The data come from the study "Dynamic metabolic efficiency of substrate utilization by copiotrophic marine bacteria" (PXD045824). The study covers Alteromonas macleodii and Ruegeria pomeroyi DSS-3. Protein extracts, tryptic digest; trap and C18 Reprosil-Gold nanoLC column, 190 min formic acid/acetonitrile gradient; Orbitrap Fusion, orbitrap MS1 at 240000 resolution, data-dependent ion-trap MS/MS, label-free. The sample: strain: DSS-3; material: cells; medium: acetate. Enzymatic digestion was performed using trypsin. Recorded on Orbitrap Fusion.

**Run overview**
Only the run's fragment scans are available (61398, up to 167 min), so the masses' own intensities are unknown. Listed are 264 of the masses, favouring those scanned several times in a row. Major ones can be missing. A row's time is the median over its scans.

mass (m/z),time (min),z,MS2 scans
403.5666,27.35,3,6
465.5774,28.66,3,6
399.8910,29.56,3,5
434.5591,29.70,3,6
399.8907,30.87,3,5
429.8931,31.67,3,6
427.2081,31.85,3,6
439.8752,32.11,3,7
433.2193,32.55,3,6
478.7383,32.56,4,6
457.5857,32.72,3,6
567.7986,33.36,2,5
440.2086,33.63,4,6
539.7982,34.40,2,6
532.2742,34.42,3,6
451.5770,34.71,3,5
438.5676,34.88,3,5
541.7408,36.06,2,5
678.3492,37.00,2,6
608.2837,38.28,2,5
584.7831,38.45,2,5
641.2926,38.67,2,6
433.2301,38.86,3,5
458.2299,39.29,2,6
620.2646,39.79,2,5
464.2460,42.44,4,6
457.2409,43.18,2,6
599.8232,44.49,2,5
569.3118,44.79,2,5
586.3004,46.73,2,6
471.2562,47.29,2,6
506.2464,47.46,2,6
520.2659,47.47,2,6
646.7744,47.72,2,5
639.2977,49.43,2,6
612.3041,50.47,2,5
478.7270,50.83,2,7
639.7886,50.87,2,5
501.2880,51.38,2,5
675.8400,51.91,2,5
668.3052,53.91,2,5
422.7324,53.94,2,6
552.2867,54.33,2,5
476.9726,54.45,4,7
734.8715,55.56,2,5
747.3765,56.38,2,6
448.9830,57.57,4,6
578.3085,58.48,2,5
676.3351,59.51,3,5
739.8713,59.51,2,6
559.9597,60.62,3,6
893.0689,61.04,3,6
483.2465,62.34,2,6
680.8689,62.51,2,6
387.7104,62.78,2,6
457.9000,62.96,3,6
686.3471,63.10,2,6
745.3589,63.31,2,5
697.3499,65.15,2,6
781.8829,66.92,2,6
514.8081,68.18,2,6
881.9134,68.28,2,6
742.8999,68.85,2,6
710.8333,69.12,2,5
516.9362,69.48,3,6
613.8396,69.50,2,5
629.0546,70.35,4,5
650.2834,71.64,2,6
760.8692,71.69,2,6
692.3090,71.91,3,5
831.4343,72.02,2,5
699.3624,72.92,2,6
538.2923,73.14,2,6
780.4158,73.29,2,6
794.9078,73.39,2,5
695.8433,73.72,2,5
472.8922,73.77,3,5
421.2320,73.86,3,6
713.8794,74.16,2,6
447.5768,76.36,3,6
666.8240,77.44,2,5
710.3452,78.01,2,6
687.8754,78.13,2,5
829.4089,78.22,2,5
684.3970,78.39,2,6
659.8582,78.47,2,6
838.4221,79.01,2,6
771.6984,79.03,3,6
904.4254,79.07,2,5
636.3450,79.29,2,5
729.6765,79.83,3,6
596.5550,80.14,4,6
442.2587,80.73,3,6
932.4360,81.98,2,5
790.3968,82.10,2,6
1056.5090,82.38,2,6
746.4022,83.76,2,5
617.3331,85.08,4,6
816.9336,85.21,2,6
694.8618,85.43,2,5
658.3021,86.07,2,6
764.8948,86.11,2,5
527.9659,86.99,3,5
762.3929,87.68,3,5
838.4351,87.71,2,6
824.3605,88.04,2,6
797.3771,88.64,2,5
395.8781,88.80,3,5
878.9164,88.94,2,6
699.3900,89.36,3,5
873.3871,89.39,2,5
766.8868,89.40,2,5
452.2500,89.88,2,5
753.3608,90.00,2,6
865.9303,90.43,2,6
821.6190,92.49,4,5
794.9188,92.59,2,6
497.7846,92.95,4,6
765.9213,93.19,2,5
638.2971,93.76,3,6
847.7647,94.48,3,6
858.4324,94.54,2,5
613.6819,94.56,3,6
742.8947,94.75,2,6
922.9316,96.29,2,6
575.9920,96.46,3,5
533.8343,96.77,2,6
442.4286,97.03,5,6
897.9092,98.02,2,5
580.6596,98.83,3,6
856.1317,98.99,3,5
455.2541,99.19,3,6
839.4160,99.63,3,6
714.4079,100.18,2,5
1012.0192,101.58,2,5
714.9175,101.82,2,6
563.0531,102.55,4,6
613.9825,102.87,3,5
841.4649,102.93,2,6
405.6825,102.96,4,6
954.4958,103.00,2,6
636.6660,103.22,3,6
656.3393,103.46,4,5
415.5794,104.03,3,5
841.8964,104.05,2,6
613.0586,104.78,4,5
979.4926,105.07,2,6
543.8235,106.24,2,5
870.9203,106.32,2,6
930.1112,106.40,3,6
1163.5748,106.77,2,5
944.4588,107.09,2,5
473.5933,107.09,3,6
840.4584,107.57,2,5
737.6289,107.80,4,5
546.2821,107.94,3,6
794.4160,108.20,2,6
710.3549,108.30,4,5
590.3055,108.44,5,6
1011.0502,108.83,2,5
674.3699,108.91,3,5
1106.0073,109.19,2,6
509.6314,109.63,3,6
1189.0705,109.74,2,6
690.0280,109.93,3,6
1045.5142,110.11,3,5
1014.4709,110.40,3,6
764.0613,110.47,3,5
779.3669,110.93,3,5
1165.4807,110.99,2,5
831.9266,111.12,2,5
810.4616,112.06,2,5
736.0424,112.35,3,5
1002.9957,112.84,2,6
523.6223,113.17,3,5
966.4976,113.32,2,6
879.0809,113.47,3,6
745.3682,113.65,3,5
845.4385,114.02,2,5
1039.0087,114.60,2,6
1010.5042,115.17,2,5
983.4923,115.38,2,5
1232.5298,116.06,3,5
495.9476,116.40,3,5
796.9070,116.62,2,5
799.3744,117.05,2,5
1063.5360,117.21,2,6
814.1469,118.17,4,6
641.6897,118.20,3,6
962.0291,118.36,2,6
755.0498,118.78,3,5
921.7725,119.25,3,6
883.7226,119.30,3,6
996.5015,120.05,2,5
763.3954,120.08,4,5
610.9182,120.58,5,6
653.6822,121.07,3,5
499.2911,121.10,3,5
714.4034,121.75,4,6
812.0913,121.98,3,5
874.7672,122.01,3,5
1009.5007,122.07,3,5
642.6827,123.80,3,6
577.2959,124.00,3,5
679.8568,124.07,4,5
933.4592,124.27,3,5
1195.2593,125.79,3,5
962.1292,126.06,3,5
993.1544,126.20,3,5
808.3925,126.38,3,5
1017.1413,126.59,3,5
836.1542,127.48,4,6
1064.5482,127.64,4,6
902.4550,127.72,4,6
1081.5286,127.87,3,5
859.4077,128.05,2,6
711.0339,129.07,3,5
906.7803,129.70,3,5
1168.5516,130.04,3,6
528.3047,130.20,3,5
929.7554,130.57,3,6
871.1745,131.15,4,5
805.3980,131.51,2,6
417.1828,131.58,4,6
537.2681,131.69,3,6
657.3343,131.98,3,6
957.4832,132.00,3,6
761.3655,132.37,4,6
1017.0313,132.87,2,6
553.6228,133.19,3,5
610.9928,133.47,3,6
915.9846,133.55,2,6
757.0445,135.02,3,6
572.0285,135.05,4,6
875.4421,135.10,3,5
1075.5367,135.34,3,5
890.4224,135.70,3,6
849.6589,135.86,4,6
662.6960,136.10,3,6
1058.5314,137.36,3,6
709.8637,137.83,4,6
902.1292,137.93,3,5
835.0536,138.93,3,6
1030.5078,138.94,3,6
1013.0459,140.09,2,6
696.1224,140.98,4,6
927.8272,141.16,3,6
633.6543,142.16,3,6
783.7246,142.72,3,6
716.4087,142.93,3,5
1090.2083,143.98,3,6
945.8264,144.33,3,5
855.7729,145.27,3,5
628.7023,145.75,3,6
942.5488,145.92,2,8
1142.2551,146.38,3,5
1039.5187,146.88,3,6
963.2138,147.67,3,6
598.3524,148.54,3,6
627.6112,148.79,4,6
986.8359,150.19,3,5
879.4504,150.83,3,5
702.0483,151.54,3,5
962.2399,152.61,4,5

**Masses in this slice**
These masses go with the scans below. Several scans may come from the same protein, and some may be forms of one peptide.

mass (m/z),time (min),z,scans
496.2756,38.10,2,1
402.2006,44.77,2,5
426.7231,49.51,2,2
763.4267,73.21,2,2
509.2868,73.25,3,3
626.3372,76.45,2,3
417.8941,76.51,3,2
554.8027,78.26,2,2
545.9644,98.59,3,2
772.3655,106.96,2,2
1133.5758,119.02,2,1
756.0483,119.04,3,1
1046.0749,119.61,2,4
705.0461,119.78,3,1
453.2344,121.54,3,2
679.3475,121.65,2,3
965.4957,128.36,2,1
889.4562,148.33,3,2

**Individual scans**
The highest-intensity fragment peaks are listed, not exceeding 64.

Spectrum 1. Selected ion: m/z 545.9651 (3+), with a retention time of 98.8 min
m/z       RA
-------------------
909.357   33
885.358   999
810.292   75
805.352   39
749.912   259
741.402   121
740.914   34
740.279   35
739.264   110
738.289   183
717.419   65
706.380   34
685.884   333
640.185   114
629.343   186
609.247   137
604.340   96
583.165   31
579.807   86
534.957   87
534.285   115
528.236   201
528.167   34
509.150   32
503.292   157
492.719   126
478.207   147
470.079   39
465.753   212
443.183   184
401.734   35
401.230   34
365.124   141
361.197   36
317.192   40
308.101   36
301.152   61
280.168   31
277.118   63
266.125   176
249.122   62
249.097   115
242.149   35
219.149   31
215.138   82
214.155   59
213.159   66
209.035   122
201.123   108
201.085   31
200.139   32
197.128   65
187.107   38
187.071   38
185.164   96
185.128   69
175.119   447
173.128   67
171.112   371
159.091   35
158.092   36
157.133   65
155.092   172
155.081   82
Shortlist:
1) HQLVIDELERLDR - 0.99
Fragment annotation: 158.09 -> y1-17, 175.12 -> y1, 249.10 -> b2-17, 266.13 -> b2, 280.17 -> y4^2+, 361.20 -> b3-18, 401.23 -> y6^2+, 401.73 -> y6^2+ isotope, 465.75 -> y7^2+, 579.81 -> y9^2+, 629.34 -> y10^2+, 685.88 -> y11^2+, 706.38 -> b6, 740.91 -> y12-18^2+, 741.40 -> y12-17^2+, 749.91 -> y12^2+

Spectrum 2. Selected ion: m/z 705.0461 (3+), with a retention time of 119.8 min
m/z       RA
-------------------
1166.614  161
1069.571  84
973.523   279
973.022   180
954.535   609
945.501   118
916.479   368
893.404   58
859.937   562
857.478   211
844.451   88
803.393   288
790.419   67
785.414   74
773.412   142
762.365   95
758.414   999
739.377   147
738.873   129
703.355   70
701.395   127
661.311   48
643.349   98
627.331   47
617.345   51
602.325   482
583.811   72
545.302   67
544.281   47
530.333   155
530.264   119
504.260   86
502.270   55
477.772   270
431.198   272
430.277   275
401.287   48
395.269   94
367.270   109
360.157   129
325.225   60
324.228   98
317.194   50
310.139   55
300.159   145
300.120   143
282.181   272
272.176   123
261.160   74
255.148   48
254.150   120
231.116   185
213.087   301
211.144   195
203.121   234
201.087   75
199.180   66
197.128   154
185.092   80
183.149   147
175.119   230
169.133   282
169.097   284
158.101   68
Shortlist: no reliable match

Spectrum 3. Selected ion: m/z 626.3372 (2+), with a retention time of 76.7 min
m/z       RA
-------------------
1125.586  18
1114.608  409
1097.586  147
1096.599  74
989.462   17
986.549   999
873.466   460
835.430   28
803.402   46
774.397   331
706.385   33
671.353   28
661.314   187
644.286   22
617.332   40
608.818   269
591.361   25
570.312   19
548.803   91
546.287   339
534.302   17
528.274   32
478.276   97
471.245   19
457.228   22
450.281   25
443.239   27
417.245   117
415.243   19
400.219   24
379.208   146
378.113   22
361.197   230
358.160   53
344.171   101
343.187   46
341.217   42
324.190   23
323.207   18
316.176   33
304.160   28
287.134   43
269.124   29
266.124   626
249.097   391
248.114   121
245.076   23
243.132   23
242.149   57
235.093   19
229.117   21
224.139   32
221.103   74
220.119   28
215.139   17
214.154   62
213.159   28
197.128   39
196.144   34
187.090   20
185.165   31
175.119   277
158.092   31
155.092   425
Relative to scan 1, the neutral mass is about 384.21 Da lighter. Shared peaks include that scan's b2, b6 and y1.
Shortlist:
1) HQLVIDELER - 0.99
Fragment annotation: 158.09 -> y1-17, 175.12 -> y1, 185.17 -> internal-LV-28, 213.16 -> internal-LV, 214.15 -> internal-QL-28, 215.14 -> internal-EL-28, 229.12 -> internal-ID, 242.15 -> internal-QL, 243.13 -> internal-EL, 245.08 -> internal-DE, 248.11 -> b2-18, 249.10 -> b2-17, 266.12 -> b2, 287.13 -> y2-17, 304.16 -> y2, 341.22 -> internal-QLV, 358.16 -> internal-IDE, 361.20 -> b3-18, 379.21 -> b3, 400.22 -> y3-17, 417.25 -> y3, 450.28 -> a4, 457.23 -> internal-VIDE, 471.25 -> internal-IDEL, 478.28 -> b4, 528.27 -> y4-18, 546.29 -> y4, 548.80 -> y9-18^2+, 591.36 -> b5, 617.33 -> prec-18^2+, 644.29 -> y5-17, 661.31 -> y5, 706.39 -> b6, 774.40 -> y6, 835.43 -> b7, 873.47 -> y7, 986.55 -> y8, 1096.60 -> y9-18, 1097.59 -> y9-17, 1114.61 -> y9

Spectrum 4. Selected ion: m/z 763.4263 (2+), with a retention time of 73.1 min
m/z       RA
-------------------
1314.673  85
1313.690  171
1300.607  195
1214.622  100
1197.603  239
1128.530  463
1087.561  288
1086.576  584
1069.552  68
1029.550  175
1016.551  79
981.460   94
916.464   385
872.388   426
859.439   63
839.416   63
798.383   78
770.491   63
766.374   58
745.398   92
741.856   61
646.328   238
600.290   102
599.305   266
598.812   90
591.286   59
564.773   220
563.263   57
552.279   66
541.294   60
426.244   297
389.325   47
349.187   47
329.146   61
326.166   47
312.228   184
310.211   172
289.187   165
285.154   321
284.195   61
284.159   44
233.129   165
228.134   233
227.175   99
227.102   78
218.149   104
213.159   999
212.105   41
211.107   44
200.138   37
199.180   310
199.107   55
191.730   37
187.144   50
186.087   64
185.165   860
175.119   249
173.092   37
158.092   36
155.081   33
Shortlist:
1) VIVQGLGNVGYHAAK - 0.99
Fragment annotation: 158.09 -> internal-QG-28, 185.17 -> a2, 186.09 -> internal-QG, 200.14 -> y2-18, 213.16 -> b2, 218.15 -> y2, 228.13 -> internal-VQ, 285.15 -> internal-VQG, 289.19 -> y3, 312.23 -> b3, 426.24 -> y4, 599.31 -> y12-17^2+, 646.33 -> y6, 745.40 -> y7, 859.44 -> y8, 916.46 -> y9, 1029.55 -> y10, 1069.55 -> y11-17, 1086.58 -> y11, 1197.60 -> y12-17, 1214.62 -> y12, 1313.69 -> y13

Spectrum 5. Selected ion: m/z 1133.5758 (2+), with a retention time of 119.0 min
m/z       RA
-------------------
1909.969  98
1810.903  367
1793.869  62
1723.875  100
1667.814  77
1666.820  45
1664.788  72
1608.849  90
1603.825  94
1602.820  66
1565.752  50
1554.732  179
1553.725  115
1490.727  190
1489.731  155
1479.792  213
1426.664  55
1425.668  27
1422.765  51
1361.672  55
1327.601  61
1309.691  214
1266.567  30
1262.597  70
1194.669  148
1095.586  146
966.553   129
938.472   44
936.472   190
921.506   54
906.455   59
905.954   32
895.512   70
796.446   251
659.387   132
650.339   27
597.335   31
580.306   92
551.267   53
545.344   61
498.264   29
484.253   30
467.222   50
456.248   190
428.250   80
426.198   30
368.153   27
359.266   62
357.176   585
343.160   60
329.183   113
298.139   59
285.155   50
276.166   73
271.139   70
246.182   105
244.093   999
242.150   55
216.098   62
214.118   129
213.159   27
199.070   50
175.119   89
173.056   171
Shortlist:
1) DGALVSDEGLDVEAVHNWIVK - 0.90
Fragment annotation: 173.06 -> b2, 213.16 -> internal-LV, 216.10 -> a3, 242.15 -> internal-GAL, 244.09 -> b3, 246.18 -> y2, 329.18 -> a4, 357.18 -> b4, 359.27 -> y3, 428.25 -> a5, 456.25 -> b5, 545.34 -> y4, 659.39 -> y5, 796.45 -> y6, 895.51 -> y7, 905.95 -> y16^2+, 906.46 -> y16^2+ isotope, 966.55 -> y8, 1095.59 -> y9, 1194.67 -> y10, 1309.69 -> y11, 1422.77 -> y12, 1479.79 -> y13, 1608.85 -> y14, 1723.88 -> y15, 1793.87 -> y16-17, 1810.90 -> y16, 1909.97 -> y17
Likely also present: VNVGNIIGAVENM[Oxidation]PGTYLETR, 2+, precursor 1132.07. Ions: 175.12 -> y1, 214.12 -> b2, 276.17 -> y2, 484.25 -> b5, 597.34 -> b6, 936.47 -> y8, 1425.67 -> y12, 1553.73 -> y14, 1666.82 -> y15

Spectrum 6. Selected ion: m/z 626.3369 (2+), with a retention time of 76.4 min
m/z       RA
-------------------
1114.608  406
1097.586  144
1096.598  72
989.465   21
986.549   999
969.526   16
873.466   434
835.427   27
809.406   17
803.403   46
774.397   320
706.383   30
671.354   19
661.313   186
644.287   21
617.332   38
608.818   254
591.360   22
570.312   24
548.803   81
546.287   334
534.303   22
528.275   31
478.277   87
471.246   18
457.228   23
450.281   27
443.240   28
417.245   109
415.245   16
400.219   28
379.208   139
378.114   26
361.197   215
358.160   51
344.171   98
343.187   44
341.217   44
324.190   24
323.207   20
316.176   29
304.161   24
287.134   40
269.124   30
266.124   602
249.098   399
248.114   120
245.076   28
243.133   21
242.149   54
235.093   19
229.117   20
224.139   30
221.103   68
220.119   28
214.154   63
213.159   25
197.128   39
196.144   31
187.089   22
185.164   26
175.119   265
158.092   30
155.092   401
Same precursor as scan 3 and at about the same time. Shared peaks include that scan's y2, y3, y4, y5, y6, y7, y8 and y9.
Shortlist:
1) HQLVIDELER - 0.99
Fragment annotation: 158.09 -> y1-17, 175.12 -> y1, 185.16 -> internal-LV-28, 213.16 -> internal-LV, 214.15 -> internal-QL-28, 229.12 -> internal-ID, 242.15 -> internal-QL, 243.13 -> internal-EL, 245.08 -> internal-DE, 248.11 -> b2-18, 249.10 -> b2-17, 266.12 -> b2, 287.13 -> y2-17, 304.16 -> y2, 341.22 -> internal-QLV, 358.16 -> internal-IDE, 361.20 -> b3-18, 379.21 -> b3, 400.22 -> y3-17, 417.25 -> y3, 450.28 -> a4, 457.23 -> internal-VIDE, 471.25 -> internal-IDEL, 478.28 -> b4, 528.28 -> y4-18, 546.29 -> y4, 548.80 -> y9-18^2+, 591.36 -> b5, 617.33 -> prec-18^2+, 644.29 -> y5-17, 661.31 -> y5, 706.38 -> b6, 774.40 -> y6, 835.43 -> b7, 873.47 -> y7, 969.53 -> y8-17, 986.55 -> y8, 1096.60 -> y9-18, 1097.59 -> y9-17, 1114.61 -> y9

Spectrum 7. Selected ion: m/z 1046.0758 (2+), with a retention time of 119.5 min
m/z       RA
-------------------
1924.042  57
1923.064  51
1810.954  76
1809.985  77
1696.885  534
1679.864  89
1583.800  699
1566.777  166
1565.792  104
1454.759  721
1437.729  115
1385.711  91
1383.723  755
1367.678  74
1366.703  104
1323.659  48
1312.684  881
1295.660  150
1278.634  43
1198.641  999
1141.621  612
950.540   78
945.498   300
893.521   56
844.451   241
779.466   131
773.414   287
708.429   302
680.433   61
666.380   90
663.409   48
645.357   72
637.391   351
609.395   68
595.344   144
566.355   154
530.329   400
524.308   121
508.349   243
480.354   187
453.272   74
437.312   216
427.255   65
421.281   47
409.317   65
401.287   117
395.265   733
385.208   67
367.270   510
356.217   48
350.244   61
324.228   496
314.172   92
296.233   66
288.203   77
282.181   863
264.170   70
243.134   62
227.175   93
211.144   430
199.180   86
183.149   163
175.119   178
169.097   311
Shortlist:
1) APLIIEAANGPVTAGADEILR - 0.99
Fragment annotation: 169.10 -> b2, 175.12 -> y1, 183.15 -> internal-PL-28, 199.18 -> internal-LI-28, 211.14 -> internal-PL, 227.18 -> internal-LI, 243.13 -> internal-IE, 264.17 -> b3-18, 282.18 -> b3, 288.20 -> y2, 314.17 -> internal-IEA, 324.23 -> internal-PLI, 356.22 -> internal-IIE, 367.27 -> a4, 385.21 -> internal-IEAA, 395.27 -> b4, 401.29 -> y3, 427.26 -> internal-IIEA, 437.31 -> internal-PLII, 480.35 -> a5, 508.35 -> b5, 530.33 -> y4, 566.36 -> internal-PLIIE, 609.40 -> a6, 637.39 -> b6, 645.36 -> y5, 680.43 -> a7, 708.43 -> b7, 773.41 -> y7, 779.47 -> b8, 844.45 -> y8, 945.50 -> y9, 1141.62 -> y11, 1198.64 -> y12, 1295.66 -> y13-17, 1312.68 -> y13, 1366.70 -> y14-17, 1383.72 -> y14, 1437.73 -> y15-17, 1454.76 -> y15, 1565.79 -> y16-18, 1566.78 -> y16-17, 1583.80 -> y16, 1679.86 -> y17-17, 1696.89 -> y17, 1923.06 -> y19

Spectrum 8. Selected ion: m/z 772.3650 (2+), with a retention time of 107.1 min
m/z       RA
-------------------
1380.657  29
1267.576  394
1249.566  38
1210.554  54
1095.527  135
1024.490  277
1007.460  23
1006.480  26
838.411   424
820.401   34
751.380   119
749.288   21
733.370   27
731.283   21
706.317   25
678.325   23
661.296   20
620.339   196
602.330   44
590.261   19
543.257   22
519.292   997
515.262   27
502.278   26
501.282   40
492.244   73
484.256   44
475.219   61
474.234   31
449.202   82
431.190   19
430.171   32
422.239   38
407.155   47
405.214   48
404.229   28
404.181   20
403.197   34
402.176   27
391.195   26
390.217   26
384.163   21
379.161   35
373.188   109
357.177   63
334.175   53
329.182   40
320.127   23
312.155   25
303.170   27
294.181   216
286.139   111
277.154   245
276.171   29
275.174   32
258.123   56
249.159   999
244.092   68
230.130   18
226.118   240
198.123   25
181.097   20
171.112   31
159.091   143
Shortlist:
1) YLGDAWSMTPQFK - 0.99
Fragment annotation: 159.09 -> imm(W), 171.11 -> internal-LG, 198.12 -> internal-PQ-28, 226.12 -> internal-PQ, 230.13 -> internal-AW-28, 244.09 -> internal-GDA, 249.16 -> a2, 258.12 -> internal-AW, 276.17 -> y2-18, 277.15 -> b2, 286.14 -> internal-LGD, 294.18 -> y2, 320.13 -> internal-SMT, 334.18 -> b3, 357.18 -> internal-LGDA, 373.19 -> internal-PQF, 404.23 -> y3-18, 405.21 -> y3-17, 422.24 -> y3, 430.17 -> internal-GDAW, 431.19 -> b4-18, 449.20 -> b4, 474.23 -> internal-TPQF, 501.28 -> y4-18, 519.29 -> y4, 602.33 -> y5-18, 620.34 -> y5, 678.33 -> a6, 706.32 -> b6, 733.37 -> y6-18, 751.38 -> y6, 820.40 -> y7-18, 838.41 -> y7, 1006.48 -> y8-18, 1007.46 -> y8-17, 1024.49 -> y8, 1095.53 -> y9, 1210.55 -> y10, 1249.57 -> y11-18, 1267.58 -> y11, 1380.66 -> y12

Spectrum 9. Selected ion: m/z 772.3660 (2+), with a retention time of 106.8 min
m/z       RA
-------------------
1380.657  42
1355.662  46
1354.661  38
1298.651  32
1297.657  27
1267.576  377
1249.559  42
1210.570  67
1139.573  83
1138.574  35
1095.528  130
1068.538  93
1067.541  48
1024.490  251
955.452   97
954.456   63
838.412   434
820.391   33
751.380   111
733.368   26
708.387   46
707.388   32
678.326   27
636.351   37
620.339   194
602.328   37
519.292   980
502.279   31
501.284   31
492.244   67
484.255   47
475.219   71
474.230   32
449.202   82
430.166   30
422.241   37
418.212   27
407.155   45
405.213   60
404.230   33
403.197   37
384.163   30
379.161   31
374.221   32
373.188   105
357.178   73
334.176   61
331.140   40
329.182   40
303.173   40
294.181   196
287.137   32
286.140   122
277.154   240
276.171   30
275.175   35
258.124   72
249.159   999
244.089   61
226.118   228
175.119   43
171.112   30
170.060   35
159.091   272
The same precursor as scan 8 and at about the same time. Recurring here: scan 8's y4, y5, y6, y7, y8, y9, y11 and y12.
Shortlist:
1) YLGDAWSMTPQFK - 0.99
Fragment annotation: 159.09 -> imm(W), 171.11 -> internal-LG, 226.12 -> internal-PQ, 249.16 -> a2, 258.12 -> internal-AW, 276.17 -> y2-18, 277.15 -> b2, 286.14 -> internal-LGD, 294.18 -> y2, 334.18 -> b3, 357.18 -> internal-LGDA, 373.19 -> internal-PQF, 404.23 -> y3-18, 405.21 -> y3-17, 422.24 -> y3, 449.20 -> b4, 501.28 -> y4-18, 519.29 -> y4, 602.33 -> y5-18, 620.34 -> y5, 733.37 -> y6-18, 751.38 -> y6, 838.41 -> y7, 1024.49 -> y8, 1095.53 -> y9, 1249.56 -> y11-18, 1267.58 -> y11, 1380.66 -> y12

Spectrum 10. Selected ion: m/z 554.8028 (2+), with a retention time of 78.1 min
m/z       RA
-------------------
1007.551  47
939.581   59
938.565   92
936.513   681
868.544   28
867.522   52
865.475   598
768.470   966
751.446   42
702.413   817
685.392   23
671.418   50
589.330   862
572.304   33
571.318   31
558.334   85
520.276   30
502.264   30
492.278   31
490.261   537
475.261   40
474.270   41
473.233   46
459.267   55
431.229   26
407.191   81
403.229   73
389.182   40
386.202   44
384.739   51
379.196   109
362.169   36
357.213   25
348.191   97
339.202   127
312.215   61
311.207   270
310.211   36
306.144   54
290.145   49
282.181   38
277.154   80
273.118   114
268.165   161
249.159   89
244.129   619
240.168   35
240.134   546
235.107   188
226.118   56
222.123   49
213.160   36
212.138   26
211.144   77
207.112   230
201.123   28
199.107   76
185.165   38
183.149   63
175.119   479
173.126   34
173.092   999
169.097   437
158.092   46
Shortlist:
1) TAAYLVSIDR - 0.99
Fragment annotation: 158.09 -> y1-17, 173.09 -> b2, 175.12 -> y1, 185.17 -> internal-LV-28, 201.12 -> internal-SI, 207.11 -> internal-AY-28, 213.16 -> internal-LV, 226.12 -> b3-18, 235.11 -> internal-AY, 244.13 -> b3, 249.16 -> internal-YL-28, 273.12 -> y2-17, 277.15 -> internal-YL, 290.15 -> y2, 306.14 -> internal-AAY, 348.19 -> internal-AYL, 379.20 -> a4, 386.20 -> y3-17, 389.18 -> b4-18, 403.23 -> y3, 407.19 -> b4, 473.23 -> y4-17, 490.26 -> y4, 492.28 -> a5, 502.26 -> b5-18, 520.28 -> b5, 571.32 -> y5-18, 572.30 -> y5-17, 589.33 -> y5, 685.39 -> y6-17, 702.41 -> y6, 865.48 -> y7, 936.51 -> y8, 1007.55 -> y9

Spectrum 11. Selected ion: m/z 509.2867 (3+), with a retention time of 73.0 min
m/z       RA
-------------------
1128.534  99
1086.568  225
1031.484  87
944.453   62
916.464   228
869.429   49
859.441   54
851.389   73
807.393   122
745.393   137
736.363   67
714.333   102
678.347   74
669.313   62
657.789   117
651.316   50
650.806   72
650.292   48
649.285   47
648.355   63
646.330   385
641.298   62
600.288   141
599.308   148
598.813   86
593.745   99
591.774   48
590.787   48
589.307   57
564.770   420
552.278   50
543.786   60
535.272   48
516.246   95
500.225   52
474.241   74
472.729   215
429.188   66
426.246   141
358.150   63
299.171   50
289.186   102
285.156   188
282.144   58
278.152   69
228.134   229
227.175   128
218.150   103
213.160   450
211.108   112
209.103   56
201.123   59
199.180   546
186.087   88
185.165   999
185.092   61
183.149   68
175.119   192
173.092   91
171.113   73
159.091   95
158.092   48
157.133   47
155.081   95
The same neutral mass as scan 4, in a different charge state and at about the same time. The peaks in common include that scan's y2, y3, y4, y6, y7, y8, y9 and y11.
Shortlist:
1) VIVQGLGNVGYHAAK - 0.99
Fragment annotation: 185.17 -> a2, 201.12 -> y2-17, 213.16 -> b2, 218.15 -> y2, 228.13 -> internal-GLG, 285.16 -> internal-VQG, 289.19 -> y3, 299.17 -> internal-QGL, 358.15 -> internal-GYH, 426.25 -> y4, 429.19 -> internal-GYHA, 535.27 -> y11-17^2+, 543.79 -> y11^2+, 589.31 -> y5, 599.31 -> y12-17^2+, 646.33 -> y6, 745.39 -> y7, 859.44 -> y8, 916.46 -> y9, 1086.57 -> y11

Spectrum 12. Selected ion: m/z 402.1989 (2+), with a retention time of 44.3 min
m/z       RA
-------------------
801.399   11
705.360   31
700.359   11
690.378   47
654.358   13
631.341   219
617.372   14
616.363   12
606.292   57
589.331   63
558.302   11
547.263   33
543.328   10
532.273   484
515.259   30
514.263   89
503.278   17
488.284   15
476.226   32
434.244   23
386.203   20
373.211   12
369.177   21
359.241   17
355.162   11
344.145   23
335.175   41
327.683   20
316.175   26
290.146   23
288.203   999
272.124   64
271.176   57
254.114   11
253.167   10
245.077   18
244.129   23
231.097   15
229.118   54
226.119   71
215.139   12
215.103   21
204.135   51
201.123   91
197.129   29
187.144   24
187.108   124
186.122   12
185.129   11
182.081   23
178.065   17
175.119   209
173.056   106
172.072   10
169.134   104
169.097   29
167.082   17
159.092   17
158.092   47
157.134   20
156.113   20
Shortlist:
1) GDVEDLR - 0.95
Fragment annotation: 158.09 -> y1-17, 173.06 -> b2, 175.12 -> y1, 187.11 -> internal-DV-28, 201.12 -> internal-VE-28, 215.10 -> internal-DV, 229.12 -> internal-VE, 244.13 -> a3, 245.08 -> internal-ED, 254.11 -> b3-18, 271.18 -> y2-17, 272.12 -> b3, 288.20 -> y2, 316.18 -> y5^2+, 344.15 -> internal-DVE, 386.20 -> y3-17, 514.26 -> y4-18, 532.27 -> y4, 631.34 -> y5

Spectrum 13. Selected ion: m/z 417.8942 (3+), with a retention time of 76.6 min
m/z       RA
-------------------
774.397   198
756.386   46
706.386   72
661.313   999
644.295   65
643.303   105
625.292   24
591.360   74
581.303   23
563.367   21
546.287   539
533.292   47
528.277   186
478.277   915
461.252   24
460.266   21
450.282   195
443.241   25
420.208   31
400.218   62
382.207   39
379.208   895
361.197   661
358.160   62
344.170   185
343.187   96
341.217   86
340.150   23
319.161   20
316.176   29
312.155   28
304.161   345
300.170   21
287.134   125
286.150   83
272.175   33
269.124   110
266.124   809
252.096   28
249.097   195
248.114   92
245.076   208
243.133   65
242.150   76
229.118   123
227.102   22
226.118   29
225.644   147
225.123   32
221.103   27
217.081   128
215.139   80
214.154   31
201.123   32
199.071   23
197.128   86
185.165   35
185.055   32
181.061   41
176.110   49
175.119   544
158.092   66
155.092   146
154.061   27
The same neutral mass as scan 3, at another charge and at about the same time. Shared peaks include scan 3's b4, b5, b6, y1, y2, y4, y5 and y6.
Shortlist:
1) HQLVIDELER - 0.99
Fragment annotation: 158.09 -> y1-17, 175.12 -> y1, 201.12 -> internal-ID-28, 214.15 -> internal-QL-28, 215.14 -> internal-EL-28, 217.08 -> internal-DE-28, 225.12 -> internal-EL-18, 229.12 -> internal-ID, 242.15 -> internal-QL, 243.13 -> internal-EL, 245.08 -> internal-DE, 248.11 -> b2-18, 249.10 -> b2-17, 266.12 -> b2, 286.15 -> y2-18, 287.13 -> y2-17, 304.16 -> y2, 340.15 -> internal-IDE-18, 341.22 -> internal-QLV, 358.16 -> internal-IDE, 361.20 -> b3-18, 379.21 -> b3, 400.22 -> y3-17, 450.28 -> a4, 460.27 -> b4-18, 461.25 -> b4-17, 478.28 -> b4, 528.28 -> y4-18, 546.29 -> y4, 563.37 -> a5, 591.36 -> b5, 643.30 -> y5-18, 661.31 -> y5, 706.39 -> b6, 756.39 -> y6-18, 774.40 -> y6

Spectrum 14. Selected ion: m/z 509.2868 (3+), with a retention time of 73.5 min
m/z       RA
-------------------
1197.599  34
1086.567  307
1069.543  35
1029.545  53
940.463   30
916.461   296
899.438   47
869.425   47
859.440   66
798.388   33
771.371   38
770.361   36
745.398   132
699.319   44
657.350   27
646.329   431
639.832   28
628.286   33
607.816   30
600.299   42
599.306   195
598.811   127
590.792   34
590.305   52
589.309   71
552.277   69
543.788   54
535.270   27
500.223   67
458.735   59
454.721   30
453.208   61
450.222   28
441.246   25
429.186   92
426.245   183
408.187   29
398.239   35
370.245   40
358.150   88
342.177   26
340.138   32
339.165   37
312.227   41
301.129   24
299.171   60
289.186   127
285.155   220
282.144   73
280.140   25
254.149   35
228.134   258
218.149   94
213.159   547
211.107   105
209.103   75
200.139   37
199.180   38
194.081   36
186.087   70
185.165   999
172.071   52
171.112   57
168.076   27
The same precursor as scan 11. The peaks in common include that scan's y4, y5, y6, y7, y8, y9, y11 and y11^2+.
Shortlist:
1) VIVQGLGNVGYHAAK - 0.99
Fragment annotation: 171.11 -> internal-GL, 172.07 -> internal-GN, 185.17 -> a2, 186.09 -> internal-QG, 200.14 -> y2-18, 209.10 -> internal-HA, 213.16 -> b2, 218.15 -> y2, 228.13 -> internal-VQ, 280.14 -> internal-HAA, 285.16 -> internal-VQG, 289.19 -> y3, 299.17 -> internal-QGL, 301.13 -> internal-YH, 312.23 -> b3, 342.18 -> internal-GLGN, 358.15 -> internal-GYH, 398.24 -> internal-IVQG, 426.25 -> y4, 429.19 -> internal-GYHA, 450.22 -> y9-17^2+, 458.74 -> y9^2+, 535.27 -> y11-17^2+, 543.79 -> y11^2+, 589.31 -> y5, 599.31 -> y12-17^2+, 607.82 -> y12^2+, 646.33 -> y6, 657.35 -> y13^2+, 745.40 -> y7, 859.44 -> y8, 899.44 -> y9-17, 916.46 -> y9, 1029.55 -> y10, 1069.54 -> y11-17, 1086.57 -> y11, 1197.60 -> y12-17

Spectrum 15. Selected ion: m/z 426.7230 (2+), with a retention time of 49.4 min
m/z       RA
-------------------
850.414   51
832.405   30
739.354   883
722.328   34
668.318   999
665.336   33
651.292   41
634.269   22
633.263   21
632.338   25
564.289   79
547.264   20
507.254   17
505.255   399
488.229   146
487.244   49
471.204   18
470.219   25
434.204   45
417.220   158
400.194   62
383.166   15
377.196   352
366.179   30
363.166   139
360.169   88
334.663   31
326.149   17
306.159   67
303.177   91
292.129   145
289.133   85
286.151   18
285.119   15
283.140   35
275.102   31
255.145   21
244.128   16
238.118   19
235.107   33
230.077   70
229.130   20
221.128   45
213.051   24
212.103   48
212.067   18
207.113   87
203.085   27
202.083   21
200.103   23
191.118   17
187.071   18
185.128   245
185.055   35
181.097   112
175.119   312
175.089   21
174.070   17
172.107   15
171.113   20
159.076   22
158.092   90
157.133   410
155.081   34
Shortlist:
1) IAYQAMR - 0.99
Fragment annotation: 157.13 -> a2, 158.09 -> y1-17, 172.11 -> internal-QA-28, 175.09 -> internal-AM-28, 175.12 -> y1, 185.13 -> b2, 200.10 -> internal-QA, 203.09 -> internal-AM, 207.11 -> internal-AY-28, 235.11 -> internal-AY, 289.13 -> y2-17, 292.13 -> internal-YQ, 306.16 -> y2, 326.15 -> y5-17^2+, 334.66 -> y5^2+, 360.17 -> y3-17, 363.17 -> internal-AYQ, 377.20 -> y3, 434.20 -> internal-AYQA, 487.24 -> y4-18, 488.23 -> y4-17, 505.26 -> y4, 651.29 -> y5-17, 668.32 -> y5, 722.33 -> y6-17, 739.35 -> y6
Likely also present: DNTPGGATFNGAR, 3+, precursor 426.53. Ions: 230.08 -> b2, 303.18 -> y3, 417.22 -> y4, 564.29 -> y5, 665.34 -> y6, 850.41 -> y9

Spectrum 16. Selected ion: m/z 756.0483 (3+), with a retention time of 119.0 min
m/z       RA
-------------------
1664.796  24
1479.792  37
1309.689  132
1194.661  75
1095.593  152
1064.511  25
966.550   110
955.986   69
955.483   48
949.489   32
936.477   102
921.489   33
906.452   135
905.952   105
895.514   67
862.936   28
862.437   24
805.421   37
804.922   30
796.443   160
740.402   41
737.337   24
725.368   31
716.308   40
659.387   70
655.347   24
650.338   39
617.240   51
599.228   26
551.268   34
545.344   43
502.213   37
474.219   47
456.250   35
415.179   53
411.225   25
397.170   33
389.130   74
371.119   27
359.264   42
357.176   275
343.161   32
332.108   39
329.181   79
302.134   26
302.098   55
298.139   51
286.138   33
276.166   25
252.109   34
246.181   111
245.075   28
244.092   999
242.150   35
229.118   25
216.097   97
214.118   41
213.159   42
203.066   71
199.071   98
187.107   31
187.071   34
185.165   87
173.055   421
Same neutral mass as scan 5, in a different charge state and at about the same time. Recurring here: that scan's y6, y7, y8, y9, y10, y11, y13 and y16^2+.
Shortlist:
1) DGALVSDEGLDVEAVHNWIVK - 0.99
Fragment annotation: 173.06 -> b2, 185.17 -> internal-LV-28, 187.07 -> internal-EG, 187.11 -> internal-VS, 203.07 -> internal-SD, 213.16 -> internal-LV, 216.10 -> a3, 229.12 -> internal-LD, 242.15 -> internal-GAL, 244.09 -> b3, 245.08 -> internal-DE, 246.18 -> y2, 252.11 -> internal-HN, 286.14 -> internal-GLD, 302.10 -> internal-DEG, 302.13 -> internal-VSD, 329.18 -> a4, 332.11 -> internal-SDE, 357.18 -> b4, 359.26 -> y3, 389.13 -> internal-SDEG, 415.18 -> internal-DEGL, 545.34 -> y4, 551.27 -> internal-HNWI, 655.35 -> y11^2+, 659.39 -> y5, 740.40 -> y13^2+, 796.44 -> y6, 804.92 -> y14^2+, 805.42 -> y14^2+ isotope, 862.44 -> y15^2+, 862.94 -> y15^2+ isotope, 895.51 -> y7, 905.95 -> y16^2+, 906.45 -> y16^2+ isotope, 955.48 -> y17^2+, 955.99 -> y17^2+ isotope, 966.55 -> y8, 1095.59 -> y9, 1194.66 -> y10, 1309.69 -> y11, 1479.79 -> y13

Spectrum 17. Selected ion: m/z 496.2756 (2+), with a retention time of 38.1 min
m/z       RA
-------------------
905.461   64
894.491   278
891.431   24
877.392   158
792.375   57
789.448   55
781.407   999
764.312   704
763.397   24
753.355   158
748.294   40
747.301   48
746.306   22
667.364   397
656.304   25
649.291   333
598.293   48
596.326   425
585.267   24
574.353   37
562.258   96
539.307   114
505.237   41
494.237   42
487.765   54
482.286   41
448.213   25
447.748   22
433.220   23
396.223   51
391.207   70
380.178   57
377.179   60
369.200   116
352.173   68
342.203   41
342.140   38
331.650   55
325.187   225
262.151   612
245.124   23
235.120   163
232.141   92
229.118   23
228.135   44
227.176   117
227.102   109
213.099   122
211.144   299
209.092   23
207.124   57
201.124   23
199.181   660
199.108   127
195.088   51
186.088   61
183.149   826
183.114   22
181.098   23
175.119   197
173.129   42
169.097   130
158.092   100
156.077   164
Shortlist:
1) PLNAGGIHGR - 0.99
Fragment annotation: 158.09 -> y1-17, 175.12 -> y1, 183.15 -> a2, 186.09 -> internal-NA, 195.09 -> internal-HG, 211.14 -> b2, 228.14 -> internal-LN, 232.14 -> y2, 325.19 -> b3, 352.17 -> y3-17, 369.20 -> y3, 391.21 -> y8^2+, 396.22 -> b4, 447.75 -> y9^2+, 482.29 -> y4, 487.77 -> prec-17^2+, 539.31 -> y5, 596.33 -> y6, 667.36 -> y7, 781.41 -> y8, 894.49 -> y9

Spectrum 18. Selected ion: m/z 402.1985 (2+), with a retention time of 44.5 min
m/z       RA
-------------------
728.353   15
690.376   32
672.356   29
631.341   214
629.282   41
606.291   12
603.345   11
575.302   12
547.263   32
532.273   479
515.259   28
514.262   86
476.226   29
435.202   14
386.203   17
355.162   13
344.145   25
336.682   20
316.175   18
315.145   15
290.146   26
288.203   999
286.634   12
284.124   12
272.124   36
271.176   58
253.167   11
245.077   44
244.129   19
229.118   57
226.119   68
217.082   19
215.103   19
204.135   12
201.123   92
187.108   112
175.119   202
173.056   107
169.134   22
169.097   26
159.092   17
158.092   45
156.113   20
Same precursor as scan 12 and at about the same time. Shared peaks include scan 12's b2, b3, y1, y2, y4, y5 and y5^2+.
Shortlist:
1) GDVEDLR - 0.95
Fragment annotation: 158.09 -> y1-17, 173.06 -> b2, 175.12 -> y1, 187.11 -> internal-DV-28, 201.12 -> internal-VE-28, 215.10 -> internal-DV, 217.08 -> internal-ED-28, 229.12 -> internal-VE, 244.13 -> a3, 245.08 -> internal-ED, 271.18 -> y2-17, 272.12 -> b3, 288.20 -> y2, 316.18 -> y5^2+, 344.15 -> internal-DVE, 386.20 -> y3-17, 514.26 -> y4-18, 532.27 -> y4, 629.28 -> b6, 631.34 -> y5, 728.35 -> y6-18

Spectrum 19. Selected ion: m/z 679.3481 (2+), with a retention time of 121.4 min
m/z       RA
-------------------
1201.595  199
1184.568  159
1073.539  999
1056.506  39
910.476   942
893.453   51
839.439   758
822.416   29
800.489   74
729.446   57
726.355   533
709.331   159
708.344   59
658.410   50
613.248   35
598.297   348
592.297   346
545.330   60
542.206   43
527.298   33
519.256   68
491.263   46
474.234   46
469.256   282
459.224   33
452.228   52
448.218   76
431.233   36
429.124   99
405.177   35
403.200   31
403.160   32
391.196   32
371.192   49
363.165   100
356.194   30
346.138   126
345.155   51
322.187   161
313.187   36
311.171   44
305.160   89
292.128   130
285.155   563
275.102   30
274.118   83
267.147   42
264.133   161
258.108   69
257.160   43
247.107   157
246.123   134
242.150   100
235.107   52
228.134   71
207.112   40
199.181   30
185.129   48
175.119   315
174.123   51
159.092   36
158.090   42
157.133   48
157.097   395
Shortlist:
1) GVQYALQEFFR - 0.99
Fragment annotation: 157.10 -> b2, 157.13 -> internal-AL-28, 158.09 -> y1-17, 175.12 -> y1, 185.13 -> internal-AL, 207.11 -> internal-YA-28, 228.13 -> internal-VQ, 235.11 -> internal-YA, 242.15 -> internal-LQ, 257.16 -> a3, 258.11 -> internal-QE, 264.13 -> internal-QY-28, 267.15 -> b3-18, 285.16 -> b3, 292.13 -> internal-QY, 305.16 -> y2-17, 313.19 -> internal-ALQ, 322.19 -> y2, 363.17 -> internal-QYA, 371.19 -> internal-LQE, 391.20 -> internal-VQY, 405.18 -> internal-QEF, 448.22 -> b4, 452.23 -> y3-17, 469.26 -> y3, 491.26 -> a5, 519.26 -> b5, 592.30 -> y9-18^2+, 598.30 -> y4, 708.34 -> y5-18, 709.33 -> y5-17, 726.36 -> y5, 822.42 -> y6-17, 839.44 -> y6, 893.45 -> y7-17, 910.48 -> y7, 1056.51 -> y8-17, 1073.54 -> y8, 1184.57 -> y9-17, 1201.60 -> y9

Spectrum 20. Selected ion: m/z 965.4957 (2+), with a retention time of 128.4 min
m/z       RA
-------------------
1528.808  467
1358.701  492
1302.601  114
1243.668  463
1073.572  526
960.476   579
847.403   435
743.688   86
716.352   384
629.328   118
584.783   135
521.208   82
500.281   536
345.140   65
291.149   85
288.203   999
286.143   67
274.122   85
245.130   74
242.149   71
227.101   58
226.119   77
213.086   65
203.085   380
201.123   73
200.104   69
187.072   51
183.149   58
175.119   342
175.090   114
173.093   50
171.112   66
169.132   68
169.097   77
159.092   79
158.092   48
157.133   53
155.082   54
Shortlist:
1) MAAQGLDGLLLMSEPDLR - 0.99
Fragment annotation: 158.09 -> y1-17, 171.11 -> internal-GL, 175.09 -> a2, 175.12 -> y1, 200.10 -> internal-AQ, 203.09 -> b2, 213.09 -> internal-PD, 227.10 -> internal-EP, 245.13 -> internal-LM, 274.12 -> b3, 288.20 -> y2, 500.28 -> y4, 629.33 -> y5, 716.35 -> y6, 847.40 -> y7, 960.48 -> y8, 1073.57 -> y9, 1243.67 -> y11, 1358.70 -> y12, 1528.81 -> y14

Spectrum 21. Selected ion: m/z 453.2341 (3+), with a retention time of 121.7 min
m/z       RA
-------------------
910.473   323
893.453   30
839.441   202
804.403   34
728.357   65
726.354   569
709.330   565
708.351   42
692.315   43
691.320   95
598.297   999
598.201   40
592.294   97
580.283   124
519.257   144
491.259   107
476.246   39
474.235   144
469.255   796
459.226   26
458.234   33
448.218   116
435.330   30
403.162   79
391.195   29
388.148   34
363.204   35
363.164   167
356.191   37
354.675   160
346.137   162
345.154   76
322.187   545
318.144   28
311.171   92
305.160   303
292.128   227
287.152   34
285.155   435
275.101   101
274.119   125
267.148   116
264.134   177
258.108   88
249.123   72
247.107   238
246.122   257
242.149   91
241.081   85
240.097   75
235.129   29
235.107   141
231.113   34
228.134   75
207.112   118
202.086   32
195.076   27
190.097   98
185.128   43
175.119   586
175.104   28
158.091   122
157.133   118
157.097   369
Same neutral mass as scan 19, in a different charge state and at about the same time. The peaks in common include scan 19's b5, y1, y2, y3, y4, y5, y6 and y7.
Shortlist:
1) GVQYALQEFFR - 0.99
Fragment annotation: 157.10 -> b2, 157.13 -> internal-AL-28, 158.09 -> y1-17, 175.12 -> y1, 185.13 -> internal-AL, 207.11 -> internal-YA-28, 228.13 -> internal-VQ, 235.11 -> internal-YA, 235.13 -> y3^2+, 240.10 -> internal-QE-18, 242.15 -> internal-LQ, 258.11 -> internal-QE, 264.13 -> internal-QY-28, 267.15 -> b3-18, 285.16 -> b3, 292.13 -> internal-QY, 305.16 -> y2-17, 322.19 -> y2, 354.68 -> y5-18^2+, 363.16 -> internal-QYA, 391.20 -> internal-VQY, 448.22 -> b4, 469.26 -> y3, 476.25 -> internal-QYAL, 491.26 -> a5, 519.26 -> b5, 580.28 -> y4-18, 592.29 -> y9-18^2+, 598.30 -> y4, 708.35 -> y5-18, 709.33 -> y5-17, 726.35 -> y5, 839.44 -> y6, 893.45 -> y7-17, 910.47 -> y7

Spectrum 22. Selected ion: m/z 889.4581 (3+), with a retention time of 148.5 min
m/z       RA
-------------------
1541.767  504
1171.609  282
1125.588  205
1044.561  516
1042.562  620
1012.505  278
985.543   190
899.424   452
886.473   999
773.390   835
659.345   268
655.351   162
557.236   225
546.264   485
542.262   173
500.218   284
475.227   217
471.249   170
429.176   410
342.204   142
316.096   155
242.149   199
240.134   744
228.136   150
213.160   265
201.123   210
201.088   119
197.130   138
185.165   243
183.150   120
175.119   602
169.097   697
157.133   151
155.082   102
Shortlist:
1) VLEEPCDILIPAAMEGVINLANADR - 0.99
Fragment annotation: 169.10 -> internal-PA, 175.12 -> y1, 185.17 -> a2, 213.16 -> b2, 228.14 -> internal-IN, 240.13 -> internal-PAA, 316.10 -> internal-PCD, 342.20 -> b3, 471.25 -> b4, 475.23 -> y4, 500.22 -> internal-PAAME, 542.26 -> internal-PCDIL, 546.26 -> y5, 557.24 -> internal-PAAMEG, 655.35 -> internal-PCDILI, 659.35 -> y6, 773.39 -> y7, 886.47 -> y8, 899.42 -> b8, 985.54 -> y9, 1012.51 -> b9, 1042.56 -> y10, 1125.59 -> b10, 1171.61 -> y11, 1541.77 -> y15

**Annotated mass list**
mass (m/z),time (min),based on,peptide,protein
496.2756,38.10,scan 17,PLNAGGIHGR,Glutamate dehydrogenase (Q5LSM4)
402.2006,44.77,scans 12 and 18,GDVEDLR,Glutamate dehydrogenase (Q5LSM4)
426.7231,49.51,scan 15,IAYQAMR,Glutamate dehydrogenase (Q5LSM4)
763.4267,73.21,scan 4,VIVQGLGNVGYHAAK,Glutamate dehydrogenase (Q5LSM4)
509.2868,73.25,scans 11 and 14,VIVQGLGNVGYHAAK,Glutamate dehydrogenase (Q5LSM4)
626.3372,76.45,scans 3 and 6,HQLVIDELER,Glutamate dehydrogenase (Q5LSM4)
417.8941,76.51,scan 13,HQLVIDELER,Glutamate dehydrogenase (Q5LSM4)
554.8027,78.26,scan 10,TAAYLVSIDR,Glutamate dehydrogenase (Q5LSM4)
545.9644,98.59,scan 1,HQLVIDELERLDR,Glutamate dehydrogenase (Q5LSM4)
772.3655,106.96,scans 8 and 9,YLGDAWSMTPQFK,Glutamate dehydrogenase (Q5LSM4)
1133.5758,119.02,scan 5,DGALVSDEGLDVEAVHNWIVK,Glutamate dehydrogenase (Q5LSM4)
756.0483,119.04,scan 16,DGALVSDEGLDVEAVHNWIVK,Glutamate dehydrogenase (Q5LSM4)
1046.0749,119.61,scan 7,APLIIEAANGPVTAGADEILR,Glutamate dehydrogenase (Q5LSM4)
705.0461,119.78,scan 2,unknown,-
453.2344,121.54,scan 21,GVQYALQEFFR,Glutamate dehydrogenase (Q5LSM4)
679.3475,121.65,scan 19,GVQYALQEFFR,Glutamate dehydrogenase (Q5LSM4)
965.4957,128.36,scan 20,MAAQGLDGLLLMSEPDLR,"Metallopeptidase, family M24 (Q5LQP8)"
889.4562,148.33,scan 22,VLEEPCDILIPAAMEGVINLANADR,Glutamate dehydrogenase (Q5LSM4)

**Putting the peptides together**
- Scans 1, 3, 4, 5, 6, 7, 8, 9, 10, 11, 12, 13, 14, 15, 16, 17, 18, 19, 21 and 22: 12 peptides of Glutamate dehydrogenase (SPO1743, Q5LSM4). These scans cover residues 182-191, 198-208, 227-241, 258-278, 297-321, 324-344, 389-414, 437-443 and 450-466 of its 476 residues.